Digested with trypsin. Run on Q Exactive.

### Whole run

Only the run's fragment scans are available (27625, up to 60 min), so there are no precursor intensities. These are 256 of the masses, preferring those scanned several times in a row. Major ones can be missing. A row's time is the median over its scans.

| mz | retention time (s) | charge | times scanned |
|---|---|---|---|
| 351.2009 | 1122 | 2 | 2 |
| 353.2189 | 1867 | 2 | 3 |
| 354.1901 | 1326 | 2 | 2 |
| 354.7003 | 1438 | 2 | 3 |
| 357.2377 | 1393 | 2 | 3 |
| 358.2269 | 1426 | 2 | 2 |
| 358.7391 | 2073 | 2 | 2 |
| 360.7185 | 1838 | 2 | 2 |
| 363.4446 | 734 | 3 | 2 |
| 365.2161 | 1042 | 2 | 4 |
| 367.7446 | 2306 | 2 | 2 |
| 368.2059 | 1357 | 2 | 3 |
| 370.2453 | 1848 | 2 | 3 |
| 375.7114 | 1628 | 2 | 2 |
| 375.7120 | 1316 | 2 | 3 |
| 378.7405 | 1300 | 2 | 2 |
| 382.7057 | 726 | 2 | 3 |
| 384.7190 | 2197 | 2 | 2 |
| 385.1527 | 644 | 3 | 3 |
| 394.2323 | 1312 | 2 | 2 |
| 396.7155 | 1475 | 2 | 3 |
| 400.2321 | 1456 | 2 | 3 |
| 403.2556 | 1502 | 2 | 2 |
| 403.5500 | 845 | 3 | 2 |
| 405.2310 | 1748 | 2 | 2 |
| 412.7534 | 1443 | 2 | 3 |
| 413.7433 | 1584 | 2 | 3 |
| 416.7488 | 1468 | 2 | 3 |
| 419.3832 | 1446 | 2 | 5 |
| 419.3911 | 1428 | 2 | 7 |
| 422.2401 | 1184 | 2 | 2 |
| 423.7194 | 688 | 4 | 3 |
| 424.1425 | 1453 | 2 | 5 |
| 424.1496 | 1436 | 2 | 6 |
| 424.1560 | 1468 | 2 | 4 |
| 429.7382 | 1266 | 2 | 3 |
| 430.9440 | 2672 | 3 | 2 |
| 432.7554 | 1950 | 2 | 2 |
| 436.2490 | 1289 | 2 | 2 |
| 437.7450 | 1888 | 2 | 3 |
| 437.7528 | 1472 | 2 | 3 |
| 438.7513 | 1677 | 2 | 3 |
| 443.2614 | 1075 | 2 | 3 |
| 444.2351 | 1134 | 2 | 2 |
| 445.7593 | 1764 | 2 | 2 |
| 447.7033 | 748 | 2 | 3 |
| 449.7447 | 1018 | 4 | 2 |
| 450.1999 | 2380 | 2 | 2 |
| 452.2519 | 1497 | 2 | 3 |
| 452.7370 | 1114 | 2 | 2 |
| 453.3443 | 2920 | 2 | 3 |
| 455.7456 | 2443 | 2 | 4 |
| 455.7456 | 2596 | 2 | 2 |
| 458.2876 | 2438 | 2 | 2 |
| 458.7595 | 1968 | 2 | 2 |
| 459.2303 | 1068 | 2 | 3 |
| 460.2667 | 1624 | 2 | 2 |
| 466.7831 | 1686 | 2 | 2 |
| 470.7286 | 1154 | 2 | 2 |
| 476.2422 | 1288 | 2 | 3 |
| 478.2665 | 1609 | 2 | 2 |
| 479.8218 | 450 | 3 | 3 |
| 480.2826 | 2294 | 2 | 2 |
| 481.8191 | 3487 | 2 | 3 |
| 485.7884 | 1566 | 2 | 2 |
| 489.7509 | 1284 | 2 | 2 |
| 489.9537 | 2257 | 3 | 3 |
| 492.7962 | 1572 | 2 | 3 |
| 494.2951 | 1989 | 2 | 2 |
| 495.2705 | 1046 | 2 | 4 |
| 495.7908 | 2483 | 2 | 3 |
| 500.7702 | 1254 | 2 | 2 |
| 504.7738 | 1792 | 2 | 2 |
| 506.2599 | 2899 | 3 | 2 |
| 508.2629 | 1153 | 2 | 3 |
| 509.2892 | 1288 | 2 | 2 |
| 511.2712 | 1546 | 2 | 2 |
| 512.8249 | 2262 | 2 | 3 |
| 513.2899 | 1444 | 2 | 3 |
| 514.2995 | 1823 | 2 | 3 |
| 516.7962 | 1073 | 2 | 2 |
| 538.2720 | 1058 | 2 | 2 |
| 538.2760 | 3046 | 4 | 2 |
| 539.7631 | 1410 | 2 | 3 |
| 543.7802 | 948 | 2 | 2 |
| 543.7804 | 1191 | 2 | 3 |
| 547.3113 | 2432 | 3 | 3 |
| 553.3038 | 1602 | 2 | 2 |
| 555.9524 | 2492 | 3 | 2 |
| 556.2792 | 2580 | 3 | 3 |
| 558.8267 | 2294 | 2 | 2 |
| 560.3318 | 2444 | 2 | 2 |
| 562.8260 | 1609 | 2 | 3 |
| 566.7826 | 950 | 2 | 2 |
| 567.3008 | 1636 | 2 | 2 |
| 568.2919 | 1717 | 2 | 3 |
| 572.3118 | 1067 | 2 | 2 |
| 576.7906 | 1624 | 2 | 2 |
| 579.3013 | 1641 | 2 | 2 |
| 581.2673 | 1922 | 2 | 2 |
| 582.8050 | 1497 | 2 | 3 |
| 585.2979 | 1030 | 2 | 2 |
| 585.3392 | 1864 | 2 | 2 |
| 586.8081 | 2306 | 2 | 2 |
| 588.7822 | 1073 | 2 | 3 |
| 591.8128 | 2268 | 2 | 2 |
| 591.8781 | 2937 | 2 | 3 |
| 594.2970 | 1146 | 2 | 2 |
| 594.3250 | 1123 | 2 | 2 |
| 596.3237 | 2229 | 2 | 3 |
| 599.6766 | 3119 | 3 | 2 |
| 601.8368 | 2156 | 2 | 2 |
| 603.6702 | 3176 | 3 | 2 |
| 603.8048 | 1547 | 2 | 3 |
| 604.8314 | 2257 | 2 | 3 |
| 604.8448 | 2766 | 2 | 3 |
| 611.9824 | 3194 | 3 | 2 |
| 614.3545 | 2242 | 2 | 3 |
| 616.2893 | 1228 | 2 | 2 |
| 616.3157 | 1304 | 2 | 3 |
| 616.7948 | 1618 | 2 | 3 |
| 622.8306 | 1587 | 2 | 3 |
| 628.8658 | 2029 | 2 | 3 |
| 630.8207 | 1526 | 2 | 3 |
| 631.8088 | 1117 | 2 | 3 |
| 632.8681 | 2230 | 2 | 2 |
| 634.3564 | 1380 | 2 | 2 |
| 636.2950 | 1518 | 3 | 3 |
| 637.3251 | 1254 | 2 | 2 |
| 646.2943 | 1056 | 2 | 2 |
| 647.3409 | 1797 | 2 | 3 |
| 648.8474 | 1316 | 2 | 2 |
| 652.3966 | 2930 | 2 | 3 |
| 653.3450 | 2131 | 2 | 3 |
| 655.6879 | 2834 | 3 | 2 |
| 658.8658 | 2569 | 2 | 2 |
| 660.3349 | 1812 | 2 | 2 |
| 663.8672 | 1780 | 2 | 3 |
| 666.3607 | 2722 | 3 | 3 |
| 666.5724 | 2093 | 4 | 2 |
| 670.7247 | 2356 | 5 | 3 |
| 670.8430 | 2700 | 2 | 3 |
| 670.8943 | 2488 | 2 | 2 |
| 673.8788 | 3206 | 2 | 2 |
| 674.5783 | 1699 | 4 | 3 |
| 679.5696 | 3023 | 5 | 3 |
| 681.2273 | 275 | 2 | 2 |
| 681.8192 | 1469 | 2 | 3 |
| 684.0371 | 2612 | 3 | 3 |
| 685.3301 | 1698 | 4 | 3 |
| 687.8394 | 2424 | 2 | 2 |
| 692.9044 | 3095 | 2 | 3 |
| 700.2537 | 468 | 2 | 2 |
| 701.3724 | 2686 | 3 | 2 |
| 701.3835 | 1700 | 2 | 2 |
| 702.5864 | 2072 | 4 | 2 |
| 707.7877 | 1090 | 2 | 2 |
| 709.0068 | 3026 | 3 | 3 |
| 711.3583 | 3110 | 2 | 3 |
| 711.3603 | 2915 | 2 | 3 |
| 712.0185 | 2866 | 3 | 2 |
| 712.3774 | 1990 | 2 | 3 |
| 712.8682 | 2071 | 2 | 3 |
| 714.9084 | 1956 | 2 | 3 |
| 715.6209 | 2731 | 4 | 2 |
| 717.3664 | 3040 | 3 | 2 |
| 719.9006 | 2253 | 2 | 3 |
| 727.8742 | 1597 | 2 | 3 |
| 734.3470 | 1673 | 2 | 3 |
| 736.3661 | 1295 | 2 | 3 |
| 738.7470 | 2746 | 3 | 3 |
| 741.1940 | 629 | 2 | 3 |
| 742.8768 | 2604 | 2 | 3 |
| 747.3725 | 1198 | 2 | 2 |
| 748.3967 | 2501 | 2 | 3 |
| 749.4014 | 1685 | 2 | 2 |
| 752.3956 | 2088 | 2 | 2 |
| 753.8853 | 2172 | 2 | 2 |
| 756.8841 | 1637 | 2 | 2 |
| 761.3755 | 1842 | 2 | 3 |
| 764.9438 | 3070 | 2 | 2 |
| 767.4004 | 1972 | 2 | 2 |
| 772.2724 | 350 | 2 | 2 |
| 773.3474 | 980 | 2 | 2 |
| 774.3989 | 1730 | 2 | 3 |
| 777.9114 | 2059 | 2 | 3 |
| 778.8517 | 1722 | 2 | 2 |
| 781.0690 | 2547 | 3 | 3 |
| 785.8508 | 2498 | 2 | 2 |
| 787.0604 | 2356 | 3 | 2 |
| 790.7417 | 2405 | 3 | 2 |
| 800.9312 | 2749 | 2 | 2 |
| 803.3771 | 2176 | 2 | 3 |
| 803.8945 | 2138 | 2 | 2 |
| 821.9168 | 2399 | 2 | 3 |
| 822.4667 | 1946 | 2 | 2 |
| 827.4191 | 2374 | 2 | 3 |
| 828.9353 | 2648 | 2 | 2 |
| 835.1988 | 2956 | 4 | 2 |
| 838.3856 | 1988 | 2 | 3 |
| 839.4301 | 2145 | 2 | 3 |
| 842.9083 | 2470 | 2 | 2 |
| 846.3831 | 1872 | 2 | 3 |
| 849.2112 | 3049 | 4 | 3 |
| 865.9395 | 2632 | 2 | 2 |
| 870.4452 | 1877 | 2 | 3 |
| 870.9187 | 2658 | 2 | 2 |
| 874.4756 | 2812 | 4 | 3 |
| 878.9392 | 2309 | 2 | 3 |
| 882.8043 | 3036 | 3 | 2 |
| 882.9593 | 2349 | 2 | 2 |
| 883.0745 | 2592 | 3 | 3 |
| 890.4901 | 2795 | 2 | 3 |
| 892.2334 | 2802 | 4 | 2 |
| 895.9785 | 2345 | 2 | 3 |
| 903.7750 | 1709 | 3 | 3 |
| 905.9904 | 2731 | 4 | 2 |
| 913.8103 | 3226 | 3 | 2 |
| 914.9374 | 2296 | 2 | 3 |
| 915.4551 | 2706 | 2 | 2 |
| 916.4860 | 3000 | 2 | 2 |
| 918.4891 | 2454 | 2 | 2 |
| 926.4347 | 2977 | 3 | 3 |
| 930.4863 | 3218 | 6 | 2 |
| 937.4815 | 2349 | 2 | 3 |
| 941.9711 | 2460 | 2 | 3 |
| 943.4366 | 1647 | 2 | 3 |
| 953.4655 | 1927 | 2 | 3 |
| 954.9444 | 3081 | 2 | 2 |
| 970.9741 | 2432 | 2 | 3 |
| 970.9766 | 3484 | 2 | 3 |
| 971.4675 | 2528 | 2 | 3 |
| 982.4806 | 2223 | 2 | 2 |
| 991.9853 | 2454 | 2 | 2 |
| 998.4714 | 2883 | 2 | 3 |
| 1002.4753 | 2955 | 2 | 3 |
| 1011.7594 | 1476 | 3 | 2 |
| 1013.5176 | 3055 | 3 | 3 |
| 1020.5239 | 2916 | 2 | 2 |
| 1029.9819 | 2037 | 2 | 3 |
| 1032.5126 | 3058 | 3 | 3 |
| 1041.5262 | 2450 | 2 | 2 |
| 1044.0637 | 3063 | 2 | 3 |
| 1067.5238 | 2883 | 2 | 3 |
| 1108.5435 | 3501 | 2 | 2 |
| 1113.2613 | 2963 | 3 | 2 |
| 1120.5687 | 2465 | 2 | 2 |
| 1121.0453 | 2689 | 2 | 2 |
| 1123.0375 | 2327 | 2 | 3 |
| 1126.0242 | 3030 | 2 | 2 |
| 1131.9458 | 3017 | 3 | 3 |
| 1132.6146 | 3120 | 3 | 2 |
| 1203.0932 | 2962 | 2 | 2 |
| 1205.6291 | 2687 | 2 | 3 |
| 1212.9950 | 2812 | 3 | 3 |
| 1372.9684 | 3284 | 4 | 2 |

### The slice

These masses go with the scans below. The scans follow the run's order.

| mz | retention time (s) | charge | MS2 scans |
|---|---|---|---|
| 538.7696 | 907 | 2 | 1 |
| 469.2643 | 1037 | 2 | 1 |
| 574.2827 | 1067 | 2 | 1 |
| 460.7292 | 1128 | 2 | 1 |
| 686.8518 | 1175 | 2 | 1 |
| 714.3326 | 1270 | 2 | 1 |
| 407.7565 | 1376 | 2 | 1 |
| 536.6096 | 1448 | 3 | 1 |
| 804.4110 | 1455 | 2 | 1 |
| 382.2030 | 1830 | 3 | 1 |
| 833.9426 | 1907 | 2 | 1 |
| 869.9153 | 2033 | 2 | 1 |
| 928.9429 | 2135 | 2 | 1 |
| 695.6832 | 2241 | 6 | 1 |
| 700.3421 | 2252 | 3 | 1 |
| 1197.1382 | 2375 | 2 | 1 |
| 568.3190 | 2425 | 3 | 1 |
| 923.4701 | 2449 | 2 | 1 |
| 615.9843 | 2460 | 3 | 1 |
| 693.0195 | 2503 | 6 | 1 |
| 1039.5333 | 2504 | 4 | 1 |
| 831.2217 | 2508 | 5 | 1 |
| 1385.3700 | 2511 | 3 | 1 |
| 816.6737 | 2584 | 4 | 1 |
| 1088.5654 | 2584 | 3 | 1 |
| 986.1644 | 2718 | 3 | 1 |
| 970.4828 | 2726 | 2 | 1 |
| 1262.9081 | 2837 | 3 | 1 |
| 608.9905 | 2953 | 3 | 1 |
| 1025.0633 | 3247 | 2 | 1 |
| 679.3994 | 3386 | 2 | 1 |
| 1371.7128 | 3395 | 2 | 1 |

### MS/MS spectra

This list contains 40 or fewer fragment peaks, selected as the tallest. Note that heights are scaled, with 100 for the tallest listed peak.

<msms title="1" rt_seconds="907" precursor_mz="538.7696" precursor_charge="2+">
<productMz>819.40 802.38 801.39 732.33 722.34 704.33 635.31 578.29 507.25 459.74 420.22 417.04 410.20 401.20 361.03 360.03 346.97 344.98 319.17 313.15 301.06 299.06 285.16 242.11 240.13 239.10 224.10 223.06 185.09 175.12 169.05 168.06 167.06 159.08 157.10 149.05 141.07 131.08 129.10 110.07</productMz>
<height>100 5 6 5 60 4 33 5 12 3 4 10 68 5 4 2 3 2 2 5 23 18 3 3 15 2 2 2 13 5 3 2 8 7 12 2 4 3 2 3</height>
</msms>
Candidate peptides:
1) ASVPSGASTGSR, 0.99
Explained peaks:
131.08 → a2
141.07 → b2-H2O
157.10 → int. PS-CO
159.08 → b2
175.12 → y1
185.09 → int. PS
224.10 → int. PSG-H2O
240.13 → b3-H2O
242.11 → int. PSG
313.15 → int. PSGA
319.17 → y3
401.20 → y9-H2O 2+
410.20 → y9 2+
420.22 → y4
459.74 → y10 2+
507.25 → y5
578.29 → y6
635.31 → y7
704.33 → y8-H2O
722.34 → y8
801.39 → y9-H2O
802.38 → y9-NH3
819.40 → y9

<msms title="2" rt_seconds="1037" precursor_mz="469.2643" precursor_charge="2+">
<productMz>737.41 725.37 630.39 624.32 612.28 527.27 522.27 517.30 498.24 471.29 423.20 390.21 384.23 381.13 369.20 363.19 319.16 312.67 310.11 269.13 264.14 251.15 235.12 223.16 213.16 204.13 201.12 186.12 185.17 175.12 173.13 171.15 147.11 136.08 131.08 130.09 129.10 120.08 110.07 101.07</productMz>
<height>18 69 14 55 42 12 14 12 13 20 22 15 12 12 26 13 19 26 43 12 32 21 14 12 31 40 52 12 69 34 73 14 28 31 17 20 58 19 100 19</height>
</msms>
Candidate peptides:
1) LVINEHGR, 0.90
Explained peaks:
110.07 → immonium H
175.12 → y1
185.17 → a2
213.16 → b2
363.19 → y6 2+
369.20 → y3
498.24 → y4
612.28 → y5
725.37 → y6

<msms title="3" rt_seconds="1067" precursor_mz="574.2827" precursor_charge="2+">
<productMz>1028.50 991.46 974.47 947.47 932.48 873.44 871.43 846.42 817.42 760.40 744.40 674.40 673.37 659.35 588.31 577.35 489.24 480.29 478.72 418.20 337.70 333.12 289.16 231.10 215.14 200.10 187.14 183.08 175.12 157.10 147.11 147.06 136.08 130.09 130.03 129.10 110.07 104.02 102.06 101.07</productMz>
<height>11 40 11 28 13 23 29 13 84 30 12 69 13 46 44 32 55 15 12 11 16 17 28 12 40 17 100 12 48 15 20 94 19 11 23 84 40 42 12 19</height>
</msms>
Candidate peptides:
1) GVC[Propionamide]GTAVAENR, 0.99
Explained peaks:
102.06 → immonium E
129.10 → a2
157.10 → b2
175.12 → y1
289.16 → y2
333.12 → int. C[Propionamide]GT
418.20 → y3
489.24 → y4
588.31 → y5
659.35 → y6
760.40 → y7
817.42 → y8
991.46 → y9

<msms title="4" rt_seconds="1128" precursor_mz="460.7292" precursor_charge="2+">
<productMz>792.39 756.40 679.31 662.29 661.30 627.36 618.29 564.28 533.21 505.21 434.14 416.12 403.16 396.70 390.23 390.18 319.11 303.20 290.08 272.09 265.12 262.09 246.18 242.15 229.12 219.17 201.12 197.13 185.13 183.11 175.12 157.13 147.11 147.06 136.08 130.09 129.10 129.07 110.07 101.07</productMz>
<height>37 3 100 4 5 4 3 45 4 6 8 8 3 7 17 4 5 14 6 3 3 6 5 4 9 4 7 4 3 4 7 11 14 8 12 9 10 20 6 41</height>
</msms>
Candidate peptides:
1) GALDC[Propionamide]SGVK, 0.99
Explained peaks:
101.07 → a2
129.07 → b2
129.10 → y1-H2O
130.09 → y1-NH3
147.11 → y1
157.13 → int. AL-CO
185.13 → int. AL
201.12 → int. LD-CO
229.12 → int. LD
242.15 → b3
246.18 → y2
262.09 → int. C[Propionamide]S
290.08 → int. DC[Propionamide]
303.20 → y3
319.11 → int. C[Propionamide]SG
390.23 → y4
396.70 → y7 2+
403.16 → int. LDC[Propionamide]
434.14 → int. DC[Propionamide]SG
564.28 → y5
661.30 → y6-H2O
662.29 → y6-NH3
679.31 → y6
792.39 → y7

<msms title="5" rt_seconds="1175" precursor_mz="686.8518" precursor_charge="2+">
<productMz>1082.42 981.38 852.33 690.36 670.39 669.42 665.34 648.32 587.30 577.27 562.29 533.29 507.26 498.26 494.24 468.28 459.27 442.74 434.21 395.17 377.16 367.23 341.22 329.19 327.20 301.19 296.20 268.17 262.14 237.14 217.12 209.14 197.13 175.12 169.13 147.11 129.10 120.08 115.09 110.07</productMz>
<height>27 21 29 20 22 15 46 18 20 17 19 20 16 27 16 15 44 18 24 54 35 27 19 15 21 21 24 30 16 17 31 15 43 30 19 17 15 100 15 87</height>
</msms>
Candidate peptides:
1) EQHVTIPAHQVN, 0.80
Explained peaks:
110.07 → immonium H
377.16 → b3-H2O
395.17 → b3
434.21 → int. PAHQ
494.24 → b4
498.26 → b9-H2O 2+
507.26 → b9 2+
533.29 → int. PAHQV
562.29 → b10-H2O 2+
577.27 → b5-H2O
648.32 → y6-NH3
665.34 → y6
690.36 → b6-H2O

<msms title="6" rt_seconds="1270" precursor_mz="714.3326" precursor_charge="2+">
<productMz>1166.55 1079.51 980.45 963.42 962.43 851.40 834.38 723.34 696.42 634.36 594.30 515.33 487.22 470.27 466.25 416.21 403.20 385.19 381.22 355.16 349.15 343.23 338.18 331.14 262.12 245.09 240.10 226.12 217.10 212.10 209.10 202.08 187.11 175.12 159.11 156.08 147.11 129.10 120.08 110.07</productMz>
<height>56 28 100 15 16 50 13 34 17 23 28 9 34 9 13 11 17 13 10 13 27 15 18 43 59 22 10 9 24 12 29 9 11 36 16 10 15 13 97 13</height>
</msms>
Candidate peptides:
1) FNSVEQEQQYR, 0.99
Explained peaks:
120.08 → immonium F
159.11 → int. SV-CO
175.12 → y1
187.11 → int. SV
202.08 → int. NS
245.09 → b2-NH3
262.12 → b2
331.14 → b3-H2O
338.18 → y2
349.15 → b3
466.25 → y3
594.30 → y4
723.34 → y5
851.40 → y6
963.42 → y7-NH3
980.45 → y7
1079.51 → y8
1166.55 → y9

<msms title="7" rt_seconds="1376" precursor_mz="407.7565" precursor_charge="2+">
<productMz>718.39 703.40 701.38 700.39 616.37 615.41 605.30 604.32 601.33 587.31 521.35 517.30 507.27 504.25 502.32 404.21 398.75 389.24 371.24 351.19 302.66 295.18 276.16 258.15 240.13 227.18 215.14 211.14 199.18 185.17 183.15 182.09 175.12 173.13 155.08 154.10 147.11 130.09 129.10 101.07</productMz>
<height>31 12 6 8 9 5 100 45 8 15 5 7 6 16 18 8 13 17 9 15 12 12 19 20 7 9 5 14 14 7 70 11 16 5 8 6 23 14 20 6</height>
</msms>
Candidate peptides:
1) QAILIEK, 0.50
2) QALLIEK, 0.50
Explained peaks under the best match:
101.07 → a1
129.10 → y1-H2O
130.09 → y1-NH3
147.11 → y1
182.09 → b2-H2O
258.15 → y2-H2O
276.16 → y2
295.18 → b3-H2O
389.24 → y3
398.75 → p-H2O 2+
502.32 → y4
521.35 → b5-H2O
615.41 → y5

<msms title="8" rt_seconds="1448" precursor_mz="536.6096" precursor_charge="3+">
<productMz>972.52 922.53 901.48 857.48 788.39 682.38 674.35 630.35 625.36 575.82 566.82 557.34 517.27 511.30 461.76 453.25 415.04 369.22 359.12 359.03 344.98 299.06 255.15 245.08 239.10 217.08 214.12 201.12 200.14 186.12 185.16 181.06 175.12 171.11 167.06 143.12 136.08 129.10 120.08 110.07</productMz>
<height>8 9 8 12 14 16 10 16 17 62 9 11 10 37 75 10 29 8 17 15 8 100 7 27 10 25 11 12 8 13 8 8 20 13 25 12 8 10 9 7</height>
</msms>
Candidate peptides:
1) DENVEVPSVGGRPPR, 0.99
Explained peaks:
175.12 → y1
186.12 → int. NV-CO
214.12 → int. NV
217.08 → a2
245.08 → b2
255.15 → y2-NH3
359.12 → b3
369.22 → y3
453.25 → y9-NH3 2+
461.76 → y9 2+
511.30 → y10 2+
566.82 → y11-H2O 2+
575.82 → y11 2+
625.36 → y12 2+
682.38 → y13 2+
922.53 → y9

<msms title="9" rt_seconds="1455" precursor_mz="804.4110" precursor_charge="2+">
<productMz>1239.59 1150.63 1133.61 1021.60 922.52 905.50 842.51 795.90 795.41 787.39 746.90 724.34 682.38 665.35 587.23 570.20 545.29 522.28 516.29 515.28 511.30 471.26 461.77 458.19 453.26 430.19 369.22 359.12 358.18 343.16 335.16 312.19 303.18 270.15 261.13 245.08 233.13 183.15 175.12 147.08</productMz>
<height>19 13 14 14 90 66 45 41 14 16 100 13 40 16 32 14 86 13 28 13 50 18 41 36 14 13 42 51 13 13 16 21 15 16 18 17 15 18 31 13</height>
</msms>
The same neutral mass as scan 8, at another charge and at about the same time. Shared peaks include scan 8's b2, b3, y1, y3, y9, y9 2+, y10 2+ and y13 2+.
Candidate peptides:
1) DENVEVPSVGGRPPR, 0.99
Explained peaks:
175.12 → y1
245.08 → b2
343.16 → int. ENV
359.12 → b3
369.22 → y3
430.19 → a4
453.26 → y9-NH3 2+
458.19 → b4
461.77 → y9 2+
511.30 → y10 2+
570.20 → b5-NH3
587.23 → b5
682.38 → y13 2+
746.90 → y14 2+
795.41 → p-H2O 2+
795.90 → p-NH3 2+
905.50 → y9-NH3
922.52 → y9
1021.60 → y10
1133.61 → y11-NH3
1150.63 → y11
1239.59 → b12

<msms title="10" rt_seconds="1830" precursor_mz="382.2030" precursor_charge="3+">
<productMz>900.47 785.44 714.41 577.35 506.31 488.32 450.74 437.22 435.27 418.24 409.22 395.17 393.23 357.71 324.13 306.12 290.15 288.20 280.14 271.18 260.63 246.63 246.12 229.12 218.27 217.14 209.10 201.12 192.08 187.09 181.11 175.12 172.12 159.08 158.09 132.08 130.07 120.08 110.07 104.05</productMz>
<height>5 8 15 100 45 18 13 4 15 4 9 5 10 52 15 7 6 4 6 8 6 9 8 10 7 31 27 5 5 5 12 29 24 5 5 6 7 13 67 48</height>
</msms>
Candidate peptides:
1) MLDAHAAFLR, 0.99
Explained peaks:
104.05 → immonium M
110.07 → immonium H
120.08 → immonium F
158.09 → y1-NH3
175.12 → y1
181.11 → int. AH-CO
201.12 → int. LD-CO
209.10 → int. AH
217.14 → a2
229.12 → int. LD
271.18 → y2-NH3
280.14 → int. AHA
288.20 → y2
290.15 → int. AAF
324.13 → int. DAH
357.71 → y6 2+
393.23 → y7 2+
395.17 → int. DAHA
418.24 → y3-NH3
435.27 → y3
437.22 → int. LDAH
450.74 → y8 2+
506.31 → y4
577.35 → y5
714.41 → y6
785.44 → y7
900.47 → y8

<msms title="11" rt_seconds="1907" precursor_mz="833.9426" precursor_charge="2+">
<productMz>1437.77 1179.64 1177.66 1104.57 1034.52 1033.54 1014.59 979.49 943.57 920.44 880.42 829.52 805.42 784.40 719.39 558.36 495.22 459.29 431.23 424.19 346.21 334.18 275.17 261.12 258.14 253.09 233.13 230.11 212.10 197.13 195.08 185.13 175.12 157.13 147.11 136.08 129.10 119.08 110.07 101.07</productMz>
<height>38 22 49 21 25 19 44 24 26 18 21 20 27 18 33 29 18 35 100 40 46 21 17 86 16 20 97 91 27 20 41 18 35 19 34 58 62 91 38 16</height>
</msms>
Candidate peptides:
1) TQPYYANSAIVIAQK, 0.99
Explained peaks:
101.07 → immonium Q
129.10 → y1-H2O
136.08 → immonium Y
147.11 → y1
212.10 → b2-H2O
230.11 → b2
258.14 → y2-NH3
275.17 → y2
346.21 → y3
424.19 → int. PYY
459.29 → y4
495.22 → int. PYYA
558.36 → y5
719.39 → y13 2+
829.52 → y8
943.57 → y9
1014.59 → y10
1177.66 → y11
1437.77 → y13

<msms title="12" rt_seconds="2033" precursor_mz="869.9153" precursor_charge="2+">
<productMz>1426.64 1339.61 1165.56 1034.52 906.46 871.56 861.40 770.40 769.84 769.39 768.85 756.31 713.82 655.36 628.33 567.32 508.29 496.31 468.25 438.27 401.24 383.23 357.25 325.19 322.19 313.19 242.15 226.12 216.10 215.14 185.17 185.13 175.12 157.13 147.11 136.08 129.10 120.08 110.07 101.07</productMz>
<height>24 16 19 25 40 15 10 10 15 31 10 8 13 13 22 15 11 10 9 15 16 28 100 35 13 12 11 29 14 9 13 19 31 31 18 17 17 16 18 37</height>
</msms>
Candidate peptides:
1) ALQSC[Propionamide]MQHNFSVFR, 0.99
Explained peaks:
101.07 → immonium Q
110.07 → immonium H
120.08 → immonium F
157.13 → a2
175.12 → y1
185.13 → b2
216.10 → int. QS
242.15 → int. LQ
313.19 → b3
322.19 → y2
508.29 → y4
655.36 → y5
713.82 → y11 2+
768.85 → y12-H2O 2+
861.40 → p-NH3 2+
906.46 → y7
1034.52 → y8
1165.56 → y9
1339.61 → y10
1426.64 → y11

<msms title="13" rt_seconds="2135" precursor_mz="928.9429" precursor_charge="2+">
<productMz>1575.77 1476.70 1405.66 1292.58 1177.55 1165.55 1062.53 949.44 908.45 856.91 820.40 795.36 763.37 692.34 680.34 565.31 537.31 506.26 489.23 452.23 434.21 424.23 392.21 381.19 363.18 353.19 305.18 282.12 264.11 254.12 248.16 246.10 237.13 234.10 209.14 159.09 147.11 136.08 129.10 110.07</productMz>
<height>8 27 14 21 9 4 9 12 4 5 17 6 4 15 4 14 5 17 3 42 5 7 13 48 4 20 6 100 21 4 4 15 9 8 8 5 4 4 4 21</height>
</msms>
Candidate peptides:
1) GSHVAIDDIEGAWNSGTK, 0.99
Explained peaks:
110.07 → immonium H
129.10 → y1-H2O
147.11 → y1
159.09 → immonium W
209.14 → int. HV-CO
237.13 → int. HV
248.16 → y2
254.12 → a3
264.11 → b3-H2O
282.12 → b3
305.18 → y3
353.19 → a4
363.18 → b4-H2O
381.19 → b4
392.21 → y4
424.23 → a5
434.21 → b5-H2O
452.23 → b5
489.23 → y5-NH3
506.26 → y5
537.31 → a6
565.31 → b6
680.34 → b7
692.34 → y6
763.37 → y7
795.36 → b8
820.40 → y8
856.91 → y16 2+
908.45 → b9
949.44 → y9
1062.53 → y10
1165.55 → b12
1177.55 → y11
1292.58 → y12
1405.66 → y13
1476.70 → y14
1575.77 → y15

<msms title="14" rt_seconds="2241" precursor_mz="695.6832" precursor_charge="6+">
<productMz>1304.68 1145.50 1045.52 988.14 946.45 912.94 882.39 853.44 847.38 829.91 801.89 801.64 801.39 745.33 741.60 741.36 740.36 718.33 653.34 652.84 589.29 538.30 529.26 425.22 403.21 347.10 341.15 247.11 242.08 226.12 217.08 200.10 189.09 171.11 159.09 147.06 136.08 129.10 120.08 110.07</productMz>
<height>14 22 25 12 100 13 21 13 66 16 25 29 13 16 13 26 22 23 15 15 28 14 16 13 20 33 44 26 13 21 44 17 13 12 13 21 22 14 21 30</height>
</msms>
Candidate peptides:
1) TDVPQGAAILGAISGAHHVHQM[Oxidation]AEHYGVPVILHTDHC[Propionamide]AK via the M+1 peak, 0.50
2) TDVPQGAAILGAISGAHHVHQ[Deamidated]M[Oxidation]AEHYGVPVILHTDHC[Propionamide]AK, 0.05
Explained peaks under the best match:
110.07 → immonium H
129.10 → y1-H2O
136.08 → immonium Y
189.09 → a2
200.10 → int. GAA
217.08 → b2
403.21 → y10 3+
425.22 → int. PQGAA
529.26 → y4
538.30 → int. PQGAAI
652.84 → y11 2+
653.34 → y11 2+ iso1
740.36 → b8
741.36 → b8 iso1
745.33 → y6
853.44 → b9
882.39 → y7
1304.68 → y11

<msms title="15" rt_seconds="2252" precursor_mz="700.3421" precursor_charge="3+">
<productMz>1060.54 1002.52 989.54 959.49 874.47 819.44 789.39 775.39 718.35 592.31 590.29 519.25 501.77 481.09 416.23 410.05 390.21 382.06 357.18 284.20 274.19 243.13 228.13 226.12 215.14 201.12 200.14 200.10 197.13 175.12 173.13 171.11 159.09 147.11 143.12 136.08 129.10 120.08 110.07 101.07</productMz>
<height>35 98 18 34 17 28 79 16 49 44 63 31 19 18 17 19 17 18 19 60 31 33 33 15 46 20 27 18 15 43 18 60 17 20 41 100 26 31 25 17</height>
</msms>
Candidate peptides:
1) ELVGAENYYTGIAQAEQSR, 0.99
Explained peaks:
101.07 → immonium Q
136.08 → immonium Y
175.12 → y1
215.14 → a2
228.13 → int. VGA
243.13 → b2
357.18 → int. VGAE
390.21 → y3
519.25 → y4
590.29 → y5
718.35 → y6
789.39 → y7
959.49 → y9
1060.54 → y10

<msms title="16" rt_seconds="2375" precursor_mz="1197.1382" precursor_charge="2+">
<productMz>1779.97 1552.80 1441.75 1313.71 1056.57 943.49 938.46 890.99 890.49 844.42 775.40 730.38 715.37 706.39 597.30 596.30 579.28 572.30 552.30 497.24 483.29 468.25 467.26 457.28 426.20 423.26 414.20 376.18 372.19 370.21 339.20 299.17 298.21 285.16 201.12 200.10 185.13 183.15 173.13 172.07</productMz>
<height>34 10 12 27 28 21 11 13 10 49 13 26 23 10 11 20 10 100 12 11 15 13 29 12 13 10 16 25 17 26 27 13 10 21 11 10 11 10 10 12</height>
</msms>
Candidate peptides:
1) TVNGLEPIQQGSILVNGTPVNDK, 0.99
Explained peaks:
172.07 → int. NG
173.13 → a2
201.12 → b2
285.16 → int. NGL
339.20 → int. PIQ
370.21 → int. IQQ
372.19 → b4
376.18 → y3
414.20 → int. NGLE
426.20 → int. PVND
467.26 → b5-H2O
572.30 → y5
596.30 → b6-H2O
730.38 → y7
844.42 → y8
890.49 → y17 2+
890.99 → y17 2+ iso1
943.49 → y9
1056.57 → y10
1313.71 → y13
1441.75 → y14
1552.80 → y15-NH3
1779.97 → y17

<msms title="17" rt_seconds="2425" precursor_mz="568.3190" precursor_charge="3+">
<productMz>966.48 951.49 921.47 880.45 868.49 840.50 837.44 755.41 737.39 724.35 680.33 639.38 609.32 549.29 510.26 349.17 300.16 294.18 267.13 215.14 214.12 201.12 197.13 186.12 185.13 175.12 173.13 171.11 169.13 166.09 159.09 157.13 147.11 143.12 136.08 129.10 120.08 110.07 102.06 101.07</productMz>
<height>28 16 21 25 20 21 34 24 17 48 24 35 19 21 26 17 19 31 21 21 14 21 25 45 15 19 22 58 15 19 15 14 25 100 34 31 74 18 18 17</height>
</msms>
Candidate peptides:
1) KLTPAQIASLMSISDK, 0.90
Explained peaks:
101.07 → immonium Q
129.10 → y1-H2O
147.11 → y1
166.09 → y3-H2O 2+
349.17 → y3
549.29 → y5
639.38 → b6
680.33 → y6
880.45 → y8
951.49 → y9

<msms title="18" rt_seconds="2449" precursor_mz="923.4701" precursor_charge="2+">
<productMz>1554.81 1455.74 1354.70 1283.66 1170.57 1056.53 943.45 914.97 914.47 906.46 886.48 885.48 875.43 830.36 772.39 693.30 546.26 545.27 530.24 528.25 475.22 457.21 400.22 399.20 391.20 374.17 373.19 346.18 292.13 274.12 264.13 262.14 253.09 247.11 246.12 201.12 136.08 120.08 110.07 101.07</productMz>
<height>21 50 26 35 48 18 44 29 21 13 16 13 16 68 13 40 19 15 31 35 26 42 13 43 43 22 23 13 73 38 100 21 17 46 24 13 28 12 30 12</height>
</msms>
Candidate peptides:
1) QYVTALNIIHYMHDK, 0.99
Explained peaks:
101.07 → a1
110.07 → immonium H
136.08 → immonium Y
201.12 → int. VT
253.09 → int. HD
262.14 → y2
264.13 → a2
274.12 → b2-H2O
292.13 → b2
373.19 → b3-H2O
374.17 → b3-NH3
391.20 → b3
399.20 → y3
475.22 → b4-NH3
530.24 → y4
545.27 → b5-H2O
546.26 → b5-NH3
693.30 → y5
830.36 → y6
885.48 → b8-H2O
886.48 → b8-NH3
914.47 → p-H2O 2+
914.97 → p-H2O 2+ iso1
943.45 → y7
1056.53 → y8
1170.57 → y9
1283.66 → y10
1354.70 → y11
1455.74 → y12
1554.81 → y13

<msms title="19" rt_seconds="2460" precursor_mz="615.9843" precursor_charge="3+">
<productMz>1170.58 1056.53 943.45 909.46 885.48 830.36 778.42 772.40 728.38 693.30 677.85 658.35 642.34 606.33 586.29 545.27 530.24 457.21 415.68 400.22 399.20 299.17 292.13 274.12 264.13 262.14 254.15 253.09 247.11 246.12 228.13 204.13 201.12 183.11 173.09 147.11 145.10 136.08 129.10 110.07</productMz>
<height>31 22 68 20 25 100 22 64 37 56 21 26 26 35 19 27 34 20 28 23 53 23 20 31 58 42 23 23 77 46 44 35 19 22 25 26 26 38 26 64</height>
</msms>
The same neutral mass as scan 18, at another charge and at about the same time. Recurring here: scan 18's y2, y3, y4, y5, y6, y7, y8 and y9.
Candidate peptides:
1) QYVTALNIIHYMHDK, 0.99
Explained peaks:
110.07 → immonium H
129.10 → y1-H2O
136.08 → immonium Y
145.10 → int. TA-CO
147.11 → y1
173.09 → int. TA
183.11 → int. VT-H2O
201.12 → int. VT
228.13 → int. LN
253.09 → int. HD
262.14 → y2
264.13 → a2
274.12 → b2-H2O
292.13 → b2
299.17 → int. ALN
399.20 → y3
400.22 → int. TALN
415.68 → y6 2+
530.24 → y4
545.27 → b5-H2O
642.34 → y10 2+
658.35 → b6-H2O
677.85 → y11 2+
693.30 → y5
728.38 → y12 2+
772.40 → b7-H2O
830.36 → y6
885.48 → b8-H2O
943.45 → y7
1056.53 → y8
1170.58 → y9

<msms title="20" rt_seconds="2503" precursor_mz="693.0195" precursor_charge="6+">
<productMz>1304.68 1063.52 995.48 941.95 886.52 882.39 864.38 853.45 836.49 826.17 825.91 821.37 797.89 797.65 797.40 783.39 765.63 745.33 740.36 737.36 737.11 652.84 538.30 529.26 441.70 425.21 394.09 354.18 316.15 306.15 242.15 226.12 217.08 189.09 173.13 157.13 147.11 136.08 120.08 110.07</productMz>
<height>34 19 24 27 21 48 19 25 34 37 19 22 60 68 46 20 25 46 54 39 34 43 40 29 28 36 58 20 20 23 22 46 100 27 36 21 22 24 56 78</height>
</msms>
Candidate peptides:
1) TDVPQGAAILGAISGAHHVHQMAEHYGVPVILHTDHC[Propionamide]AK via the M+1 peak, 0.90
Explained peaks:
110.07 → immonium H
136.08 → immonium Y
147.11 → y1
189.09 → a2
217.08 → b2
226.12 → int. PQ
242.15 → int. LGA
316.15 → b3
354.18 → int. PQGA
425.21 → int. PQGAA
441.70 → y7 2+
529.26 → y4
538.30 → int. PQGAAI
652.84 → y11 2+
740.36 → b8
745.33 → y6
853.45 → b9
864.38 → y7-H2O
882.39 → y7
995.48 → y8
1304.68 → y11

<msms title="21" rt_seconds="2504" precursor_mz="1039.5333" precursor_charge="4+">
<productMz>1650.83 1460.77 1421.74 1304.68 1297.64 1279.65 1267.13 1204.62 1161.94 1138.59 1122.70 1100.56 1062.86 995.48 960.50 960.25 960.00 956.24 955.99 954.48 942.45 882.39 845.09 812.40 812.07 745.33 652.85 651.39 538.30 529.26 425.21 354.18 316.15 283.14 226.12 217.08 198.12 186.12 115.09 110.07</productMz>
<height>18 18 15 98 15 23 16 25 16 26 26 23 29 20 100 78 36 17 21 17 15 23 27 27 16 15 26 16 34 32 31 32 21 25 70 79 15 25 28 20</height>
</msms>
Candidate peptides:
1) TDVPQGAAILGAISGAHHVHQMAEHYGVPVILHTDHC[Propionamide]AK via the M+3 peak, 0.80
2) TDVPQGAAILGAISGAHHVHQ[Deamidated]MAEHYGVPVILHTDHC[Propionamide]AK via the M+2 peak, 0.05
Explained peaks under the best match:
110.07 → immonium H
217.08 → b2
283.14 → int. PQG
316.15 → b3
354.18 → int. PQGA
425.21 → int. PQGAA
529.26 → y4
538.30 → int. PQGAAI
652.85 → y11 2+
745.33 → y6
882.39 → y7
995.48 → y8
1062.86 → y29 3+
1100.56 → y30 3+
1161.94 → y32 3+
1204.62 → y34 3+
1279.65 → y36 3+
1304.68 → y11
1460.77 → y13

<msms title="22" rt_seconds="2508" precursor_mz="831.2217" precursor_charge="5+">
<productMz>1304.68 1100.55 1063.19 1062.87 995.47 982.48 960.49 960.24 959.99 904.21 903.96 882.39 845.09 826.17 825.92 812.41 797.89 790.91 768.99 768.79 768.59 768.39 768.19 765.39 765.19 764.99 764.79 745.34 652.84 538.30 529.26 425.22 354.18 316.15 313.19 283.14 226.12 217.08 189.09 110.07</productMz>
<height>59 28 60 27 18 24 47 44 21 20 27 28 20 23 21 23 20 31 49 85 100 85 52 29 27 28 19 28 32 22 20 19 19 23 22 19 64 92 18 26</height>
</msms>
Candidate peptides:
1) TDVPQGAAILGAISGAHHVHQMAEHYGVPVILHTDHC[Propionamide]AK, 0.90
Explained peaks:
110.07 → immonium H
189.09 → a2
217.08 → b2
283.14 → int. PQG
313.19 → int. GAAI
316.15 → b3
354.18 → int. PQGA
425.22 → int. PQGAA
529.26 → y4
538.30 → int. PQGAAI
652.84 → y11 2+
745.34 → y6
768.19 → y36 5+
768.39 → y36 5+ iso1
768.59 → y36 5+ iso2
768.79 → y36 5+ iso3
812.41 → y14 2+
882.39 → y7
995.47 → y8
1100.55 → y30 3+
1304.68 → y11

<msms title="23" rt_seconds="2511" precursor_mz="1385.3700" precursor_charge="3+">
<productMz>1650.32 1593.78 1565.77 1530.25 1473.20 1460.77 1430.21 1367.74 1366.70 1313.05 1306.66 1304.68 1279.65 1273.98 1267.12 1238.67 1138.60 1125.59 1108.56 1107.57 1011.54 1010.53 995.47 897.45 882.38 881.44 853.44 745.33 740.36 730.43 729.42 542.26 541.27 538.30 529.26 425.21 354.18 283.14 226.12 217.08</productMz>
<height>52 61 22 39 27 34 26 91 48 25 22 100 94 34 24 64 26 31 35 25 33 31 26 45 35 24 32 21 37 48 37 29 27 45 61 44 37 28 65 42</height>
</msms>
Candidate peptides:
1) TDVPQGAAILGAISGAHHVHQMAEHYGVPVILHTDHC[Propionamide]AK via the M+2 peak, 0.90
Explained peaks:
217.08 → b2
283.14 → int. PQG
354.18 → int. PQGA
425.21 → int. PQGAA
529.26 → y4
538.30 → int. PQGAAI
541.27 → b5
542.26 → b5 iso1
740.36 → b8
745.33 → y6
853.44 → b9
882.38 → y7
995.47 → y8
1108.56 → y9
1279.65 → y36 3+
1304.68 → y11
1460.77 → y13
1593.78 → y29 2+
1650.32 → y30 2+

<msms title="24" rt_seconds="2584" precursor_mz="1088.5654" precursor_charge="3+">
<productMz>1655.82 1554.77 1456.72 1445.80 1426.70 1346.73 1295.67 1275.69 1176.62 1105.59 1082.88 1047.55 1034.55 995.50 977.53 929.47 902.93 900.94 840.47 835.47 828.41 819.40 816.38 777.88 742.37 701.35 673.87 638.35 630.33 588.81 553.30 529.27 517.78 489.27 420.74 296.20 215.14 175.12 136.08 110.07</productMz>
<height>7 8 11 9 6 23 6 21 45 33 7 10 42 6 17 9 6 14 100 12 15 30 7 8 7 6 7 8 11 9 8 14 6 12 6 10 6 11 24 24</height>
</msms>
Candidate peptides:
1) LTVYTTRPDTFMGATYVAVAAGHPLAQQGAR, 0.99
Explained peaks:
110.07 → immonium H
136.08 → immonium Y
175.12 → y1
215.14 → b2
296.20 → b3-H2O
420.74 → y8 2+
489.27 → y9 2+
517.78 → y10 2+
553.30 → y11 2+
588.81 → y12 2+
630.33 → y6
638.35 → y13 2+
673.87 → y14 2+
742.37 → b13 2+
777.88 → b14 2+
819.40 → b15-H2O 2+
828.41 → b15 2+
835.47 → b7
840.47 → y8
900.94 → b16-H2O 2+
977.53 → y9
1034.55 → y10
1047.55 → b9
1082.88 → p-NH3 3+
1105.59 → y11
1176.62 → y12
1275.69 → y13
1295.67 → b11
1346.73 → y14
1426.70 → b12
1445.80 → y15
1554.77 → b14
1655.82 → b15

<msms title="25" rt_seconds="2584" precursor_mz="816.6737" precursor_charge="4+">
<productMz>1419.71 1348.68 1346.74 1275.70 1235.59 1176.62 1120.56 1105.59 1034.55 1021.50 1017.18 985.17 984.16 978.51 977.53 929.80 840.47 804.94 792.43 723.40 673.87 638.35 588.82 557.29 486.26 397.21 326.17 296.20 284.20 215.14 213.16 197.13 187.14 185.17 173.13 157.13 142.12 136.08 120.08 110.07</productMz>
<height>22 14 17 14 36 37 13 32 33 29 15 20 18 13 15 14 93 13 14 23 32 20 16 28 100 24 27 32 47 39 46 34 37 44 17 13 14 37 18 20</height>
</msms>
The same neutral mass as scan 24, in a different charge state and at about the same time. Shared peaks include scan 24's y10, y11, y12, y12 2+, y13, y13 2+, y14 and y14 2+.
Candidate peptides:
1) LTVYTTRPDTFMGATYVAVAAGHPLAQQGAR, 0.90
Explained peaks:
110.07 → immonium H
120.08 → immonium F
136.08 → immonium Y
187.14 → a2
197.13 → b2-H2O
215.14 → b2
296.20 → b3-H2O
588.82 → y12 2+
638.35 → y13 2+
673.87 → y14 2+
723.40 → y15 2+
804.94 → y16 2+
840.47 → y8
929.80 → y27 3+
977.53 → y9
984.16 → y28 3+
1017.18 → y29 3+
1034.55 → y10
1105.59 → y11
1176.62 → y12
1275.70 → y13
1346.74 → y14
Further peaks fit a co-eluting peptide: VIAIDVNDGQLEFAK (2+), giving b2 213.16, b3 284.20, y7 792.43, y9 1021.50, y10 1120.56, y11 1235.59, y12 1348.68, y13 1419.71

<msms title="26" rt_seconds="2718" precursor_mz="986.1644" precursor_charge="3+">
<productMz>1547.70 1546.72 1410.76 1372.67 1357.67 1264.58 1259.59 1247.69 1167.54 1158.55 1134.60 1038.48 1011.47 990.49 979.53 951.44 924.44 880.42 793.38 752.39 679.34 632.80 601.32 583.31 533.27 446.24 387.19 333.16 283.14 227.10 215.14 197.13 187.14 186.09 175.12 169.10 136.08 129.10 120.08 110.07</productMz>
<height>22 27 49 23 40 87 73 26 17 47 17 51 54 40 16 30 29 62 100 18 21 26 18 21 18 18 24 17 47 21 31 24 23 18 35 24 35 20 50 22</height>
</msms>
Candidate peptides:
1) GGAFVGLNPIHALYPANPESASPYSPSSR, 0.99
Explained peaks:
110.07 → immonium H
120.08 → immonium F
136.08 → immonium Y
169.10 → int. PA
175.12 → y1
186.09 → b3
227.10 → int. PE
283.14 → int. PAN
333.16 → b4
446.24 → y4
533.27 → y5
632.80 → y12 2+
793.38 → y7
880.42 → y8
951.44 → y9
1038.48 → y10
1134.60 → b12
1167.54 → y11
1247.69 → b13
1264.58 → y12
1410.76 → b14
1546.72 → y15

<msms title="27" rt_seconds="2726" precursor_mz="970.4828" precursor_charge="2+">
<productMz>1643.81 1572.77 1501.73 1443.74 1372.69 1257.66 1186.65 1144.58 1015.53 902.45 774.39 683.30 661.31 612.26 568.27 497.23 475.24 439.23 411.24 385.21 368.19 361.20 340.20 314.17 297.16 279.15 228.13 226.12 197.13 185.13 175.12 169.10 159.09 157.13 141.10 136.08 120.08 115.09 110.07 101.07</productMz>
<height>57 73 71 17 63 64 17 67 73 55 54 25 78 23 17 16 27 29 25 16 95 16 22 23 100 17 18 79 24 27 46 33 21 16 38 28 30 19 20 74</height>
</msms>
Candidate peptides:
1) APQAAEDLELQLGENWR, 0.99
Explained peaks:
101.07 → immonium Q
141.10 → a2
159.09 → immonium W
169.10 → b2
175.12 → y1
226.12 → int. PQ
279.15 → b3-H2O
297.16 → b3
340.20 → a4
361.20 → y2
368.19 → b4
411.24 → a5
439.23 → b5
475.24 → y3
497.23 → int. PQAAE
568.27 → b6
612.26 → int. PQAAED
661.31 → y5
683.30 → b7
774.39 → y6
902.45 → y7
1015.53 → y8
1144.58 → y9
1257.66 → y10
1372.69 → y11
1501.73 → y12
1572.77 → y13
1643.81 → y14

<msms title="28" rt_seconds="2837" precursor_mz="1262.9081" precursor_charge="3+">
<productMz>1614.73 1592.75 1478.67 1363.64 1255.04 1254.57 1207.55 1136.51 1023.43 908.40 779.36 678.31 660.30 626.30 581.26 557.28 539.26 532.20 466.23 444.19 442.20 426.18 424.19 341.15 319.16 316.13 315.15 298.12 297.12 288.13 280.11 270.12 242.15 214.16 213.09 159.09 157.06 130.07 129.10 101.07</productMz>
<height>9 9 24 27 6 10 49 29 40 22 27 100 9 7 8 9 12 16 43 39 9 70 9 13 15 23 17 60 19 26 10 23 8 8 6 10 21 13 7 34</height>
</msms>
Candidate peptides:
1) EWQLSDDAAYVHYC[Propionamide]PNETIDGVAIDETPDFGDK via the M+2 peak, 0.85
Explained peaks:
101.07 → immonium Q
129.10 → y1-H2O
159.09 → immonium W
213.09 → int. PD
214.16 → int. QL-CO
242.15 → int. QL
288.13 → a2
298.12 → b2-H2O
315.15 → int. WQ
316.13 → b2
319.16 → y3
341.15 → int. PNE
426.18 → b3-H2O
442.20 → int. PNET
444.19 → b3
466.23 → y4
532.20 → int. PDFGD
539.26 → b4-H2O
557.28 → b4
581.26 → y5
626.30 → b5-H2O
660.30 → y6-H2O
678.31 → y6
779.36 → y7
908.40 → y8
1023.43 → y9
1136.51 → y10
1207.55 → y11
1363.64 → y13
1478.67 → y14

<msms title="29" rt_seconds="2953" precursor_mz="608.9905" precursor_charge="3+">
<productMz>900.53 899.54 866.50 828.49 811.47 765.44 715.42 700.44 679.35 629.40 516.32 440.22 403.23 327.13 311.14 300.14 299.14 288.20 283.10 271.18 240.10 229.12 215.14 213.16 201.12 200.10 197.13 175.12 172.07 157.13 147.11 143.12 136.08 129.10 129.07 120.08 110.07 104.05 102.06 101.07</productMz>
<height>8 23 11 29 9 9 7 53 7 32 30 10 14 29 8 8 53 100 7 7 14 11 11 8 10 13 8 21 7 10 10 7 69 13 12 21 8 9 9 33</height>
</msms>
Candidate peptides:
1) YYLTEQQAQAILDLR, 0.99
Explained peaks:
101.07 → immonium Q
102.06 → immonium E
136.08 → immonium Y
175.12 → y1
197.13 → int. LT-H2O
200.10 → int. QA
201.12 → int. LD-CO
215.14 → int. LT
229.12 → int. LD
271.18 → y2-NH3
288.20 → y2
299.14 → a2
327.13 → b2
403.23 → y3
440.22 → b3
516.32 → y4
629.40 → y5
700.44 → y6
811.47 → y7-NH3
828.49 → y7
899.54 → y8

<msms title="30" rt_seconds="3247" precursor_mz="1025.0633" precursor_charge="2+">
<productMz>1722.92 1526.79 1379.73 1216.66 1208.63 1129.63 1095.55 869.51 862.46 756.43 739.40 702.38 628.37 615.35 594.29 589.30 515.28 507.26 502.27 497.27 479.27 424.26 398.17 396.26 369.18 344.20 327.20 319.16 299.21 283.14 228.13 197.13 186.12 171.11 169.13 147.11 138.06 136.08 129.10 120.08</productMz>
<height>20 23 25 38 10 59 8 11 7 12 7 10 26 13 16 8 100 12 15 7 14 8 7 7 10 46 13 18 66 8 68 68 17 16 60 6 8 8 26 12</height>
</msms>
Candidate peptides:
1) IGGVPVFYSPYLQLPVGDK, 0.99
Explained peaks:
120.08 → immonium F
129.10 → y1-H2O
136.08 → immonium Y
147.11 → y1
169.13 → int. VP-CO
171.11 → b2
197.13 → int. VP
228.13 → b3
299.21 → a4
319.16 → y3
327.20 → b4
344.20 → int. PVF
369.18 → int. PVGD
396.26 → a5
424.26 → b5
497.27 → y5-H2O
502.27 → int. PYLQ
507.26 → int. PVFY
515.28 → y5
594.29 → int. PVFYS
615.35 → int. PYLQL
628.37 → y6
739.40 → y7-NH3
756.43 → y7
869.51 → y8
1129.63 → y10
1216.66 → y11
1379.73 → y12
1526.79 → y13
1722.92 → y15

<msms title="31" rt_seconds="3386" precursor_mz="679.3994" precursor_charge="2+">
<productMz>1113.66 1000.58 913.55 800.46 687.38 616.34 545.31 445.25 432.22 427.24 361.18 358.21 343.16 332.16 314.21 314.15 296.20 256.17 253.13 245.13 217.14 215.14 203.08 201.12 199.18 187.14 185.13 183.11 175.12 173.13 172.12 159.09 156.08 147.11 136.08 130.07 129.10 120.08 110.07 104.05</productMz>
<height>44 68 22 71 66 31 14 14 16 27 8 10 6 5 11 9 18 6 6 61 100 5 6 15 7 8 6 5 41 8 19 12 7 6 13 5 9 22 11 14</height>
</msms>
Candidate peptides:
1) MIISLIAALAADR, 0.99
Explained peaks:
104.05 → immonium M
173.13 → int. IS-CO
175.12 → y1
183.11 → int. IS-H2O
185.13 → int. IA
201.12 → int. IS
217.14 → a2
245.13 → b2
256.17 → int. IAA
296.20 → int. IIS-H2O
314.21 → int. IIS
358.21 → b3
361.18 → y3
427.24 → b4-H2O
432.22 → y4
445.25 → b4
545.31 → y5
616.34 → y6
687.38 → y7
800.46 → y8
913.55 → y9
1000.58 → y10
1113.66 → y11

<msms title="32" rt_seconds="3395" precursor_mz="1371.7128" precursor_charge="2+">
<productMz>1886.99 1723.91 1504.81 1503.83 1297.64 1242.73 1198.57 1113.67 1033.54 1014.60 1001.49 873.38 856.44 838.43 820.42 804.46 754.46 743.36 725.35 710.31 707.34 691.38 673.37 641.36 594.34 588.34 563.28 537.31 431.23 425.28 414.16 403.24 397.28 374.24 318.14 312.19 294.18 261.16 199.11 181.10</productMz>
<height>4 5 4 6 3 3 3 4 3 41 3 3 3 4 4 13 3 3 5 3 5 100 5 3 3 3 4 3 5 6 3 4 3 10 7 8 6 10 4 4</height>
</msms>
Candidate peptides:
1) ADGSTPTLLYGYGGFEVPLLPGYLGGK, 0.90
Explained peaks:
181.10 → int. TP-H2O
199.11 → int. TP
261.16 → y3
294.18 → int. PTL-H2O
312.19 → int. PTL
318.14 → int. PGY
374.24 → y4
414.16 → b5-H2O
425.28 → int. PTLL
431.23 → int. LPGY
537.31 → y5
588.34 → int. PTLLY
641.36 → int. PLLPGY
691.38 → y7
725.35 → b8-H2O
743.36 → b8
804.46 → y8
838.43 → b9-H2O
856.44 → b9
1001.49 → b10-H2O
1014.60 → y10
1113.67 → y11
1242.73 → y12
1503.83 → y15
1723.91 → y17
1886.99 → y18

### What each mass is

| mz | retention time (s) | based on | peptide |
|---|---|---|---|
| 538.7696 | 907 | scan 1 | ASVPSGASTGSR |
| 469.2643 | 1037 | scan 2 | LVINEHGR |
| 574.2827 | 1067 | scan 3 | GVC[Propionamide]GTAVAENR |
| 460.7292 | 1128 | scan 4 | GALDC[Propionamide]SGVK |
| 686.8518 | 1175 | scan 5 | EQHVTIPAHQVN (uncertain) |
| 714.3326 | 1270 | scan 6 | FNSVEQEQQYR |
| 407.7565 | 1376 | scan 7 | QAILIEK (I or L uncertain) |
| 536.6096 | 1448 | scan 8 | DENVEVPSVGGRPPR |
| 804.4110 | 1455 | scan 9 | DENVEVPSVGGRPPR |
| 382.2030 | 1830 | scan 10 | MLDAHAAFLR |
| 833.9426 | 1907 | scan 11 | TQPYYANSAIVIAQK |
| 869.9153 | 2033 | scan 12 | ALQSC[Propionamide]MQHNFSVFR |
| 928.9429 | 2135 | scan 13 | GSHVAIDDIEGAWNSGTK |
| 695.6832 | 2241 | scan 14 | TDVPQGAAILGAISGAHHVHQM[Oxidation]AEHYGVPVILHTDHC[Propionamide]AK via the M+1 peak (uncertain) |
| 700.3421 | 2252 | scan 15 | ELVGAENYYTGIAQAEQSR |
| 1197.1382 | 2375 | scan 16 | TVNGLEPIQQGSILVNGTPVNDK |
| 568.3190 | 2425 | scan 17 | KLTPAQIASLMSISDK |
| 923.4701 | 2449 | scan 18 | QYVTALNIIHYMHDK |
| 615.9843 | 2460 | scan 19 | QYVTALNIIHYMHDK |
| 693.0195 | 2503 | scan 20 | TDVPQGAAILGAISGAHHVHQMAEHYGVPVILHTDHC[Propionamide]AK via the M+1 peak |
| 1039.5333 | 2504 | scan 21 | TDVPQGAAILGAISGAHHVHQMAEHYGVPVILHTDHC[Propionamide]AK via the M+3 peak (uncertain) |
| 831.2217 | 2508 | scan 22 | TDVPQGAAILGAISGAHHVHQMAEHYGVPVILHTDHC[Propionamide]AK |
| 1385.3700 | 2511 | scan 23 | TDVPQGAAILGAISGAHHVHQMAEHYGVPVILHTDHC[Propionamide]AK via the M+2 peak |
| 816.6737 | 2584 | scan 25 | LTVYTTRPDTFMGATYVAVAAGHPLAQQGAR |
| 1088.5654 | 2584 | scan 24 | LTVYTTRPDTFMGATYVAVAAGHPLAQQGAR |
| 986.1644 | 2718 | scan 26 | GGAFVGLNPIHALYPANPESASPYSPSSR |
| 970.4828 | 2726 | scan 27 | APQAAEDLELQLGENWR |
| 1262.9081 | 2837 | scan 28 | EWQLSDDAAYVHYC[Propionamide]PNETIDGVAIDETPDFGDK via the M+2 peak |
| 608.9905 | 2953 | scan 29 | YYLTEQQAQAILDLR |
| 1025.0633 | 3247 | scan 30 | IGGVPVFYSPYLQLPVGDK |
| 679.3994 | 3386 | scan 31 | MIISLIAALAADR |
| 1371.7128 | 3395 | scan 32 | ADGSTPTLLYGYGGFEVPLLPGYLGGK |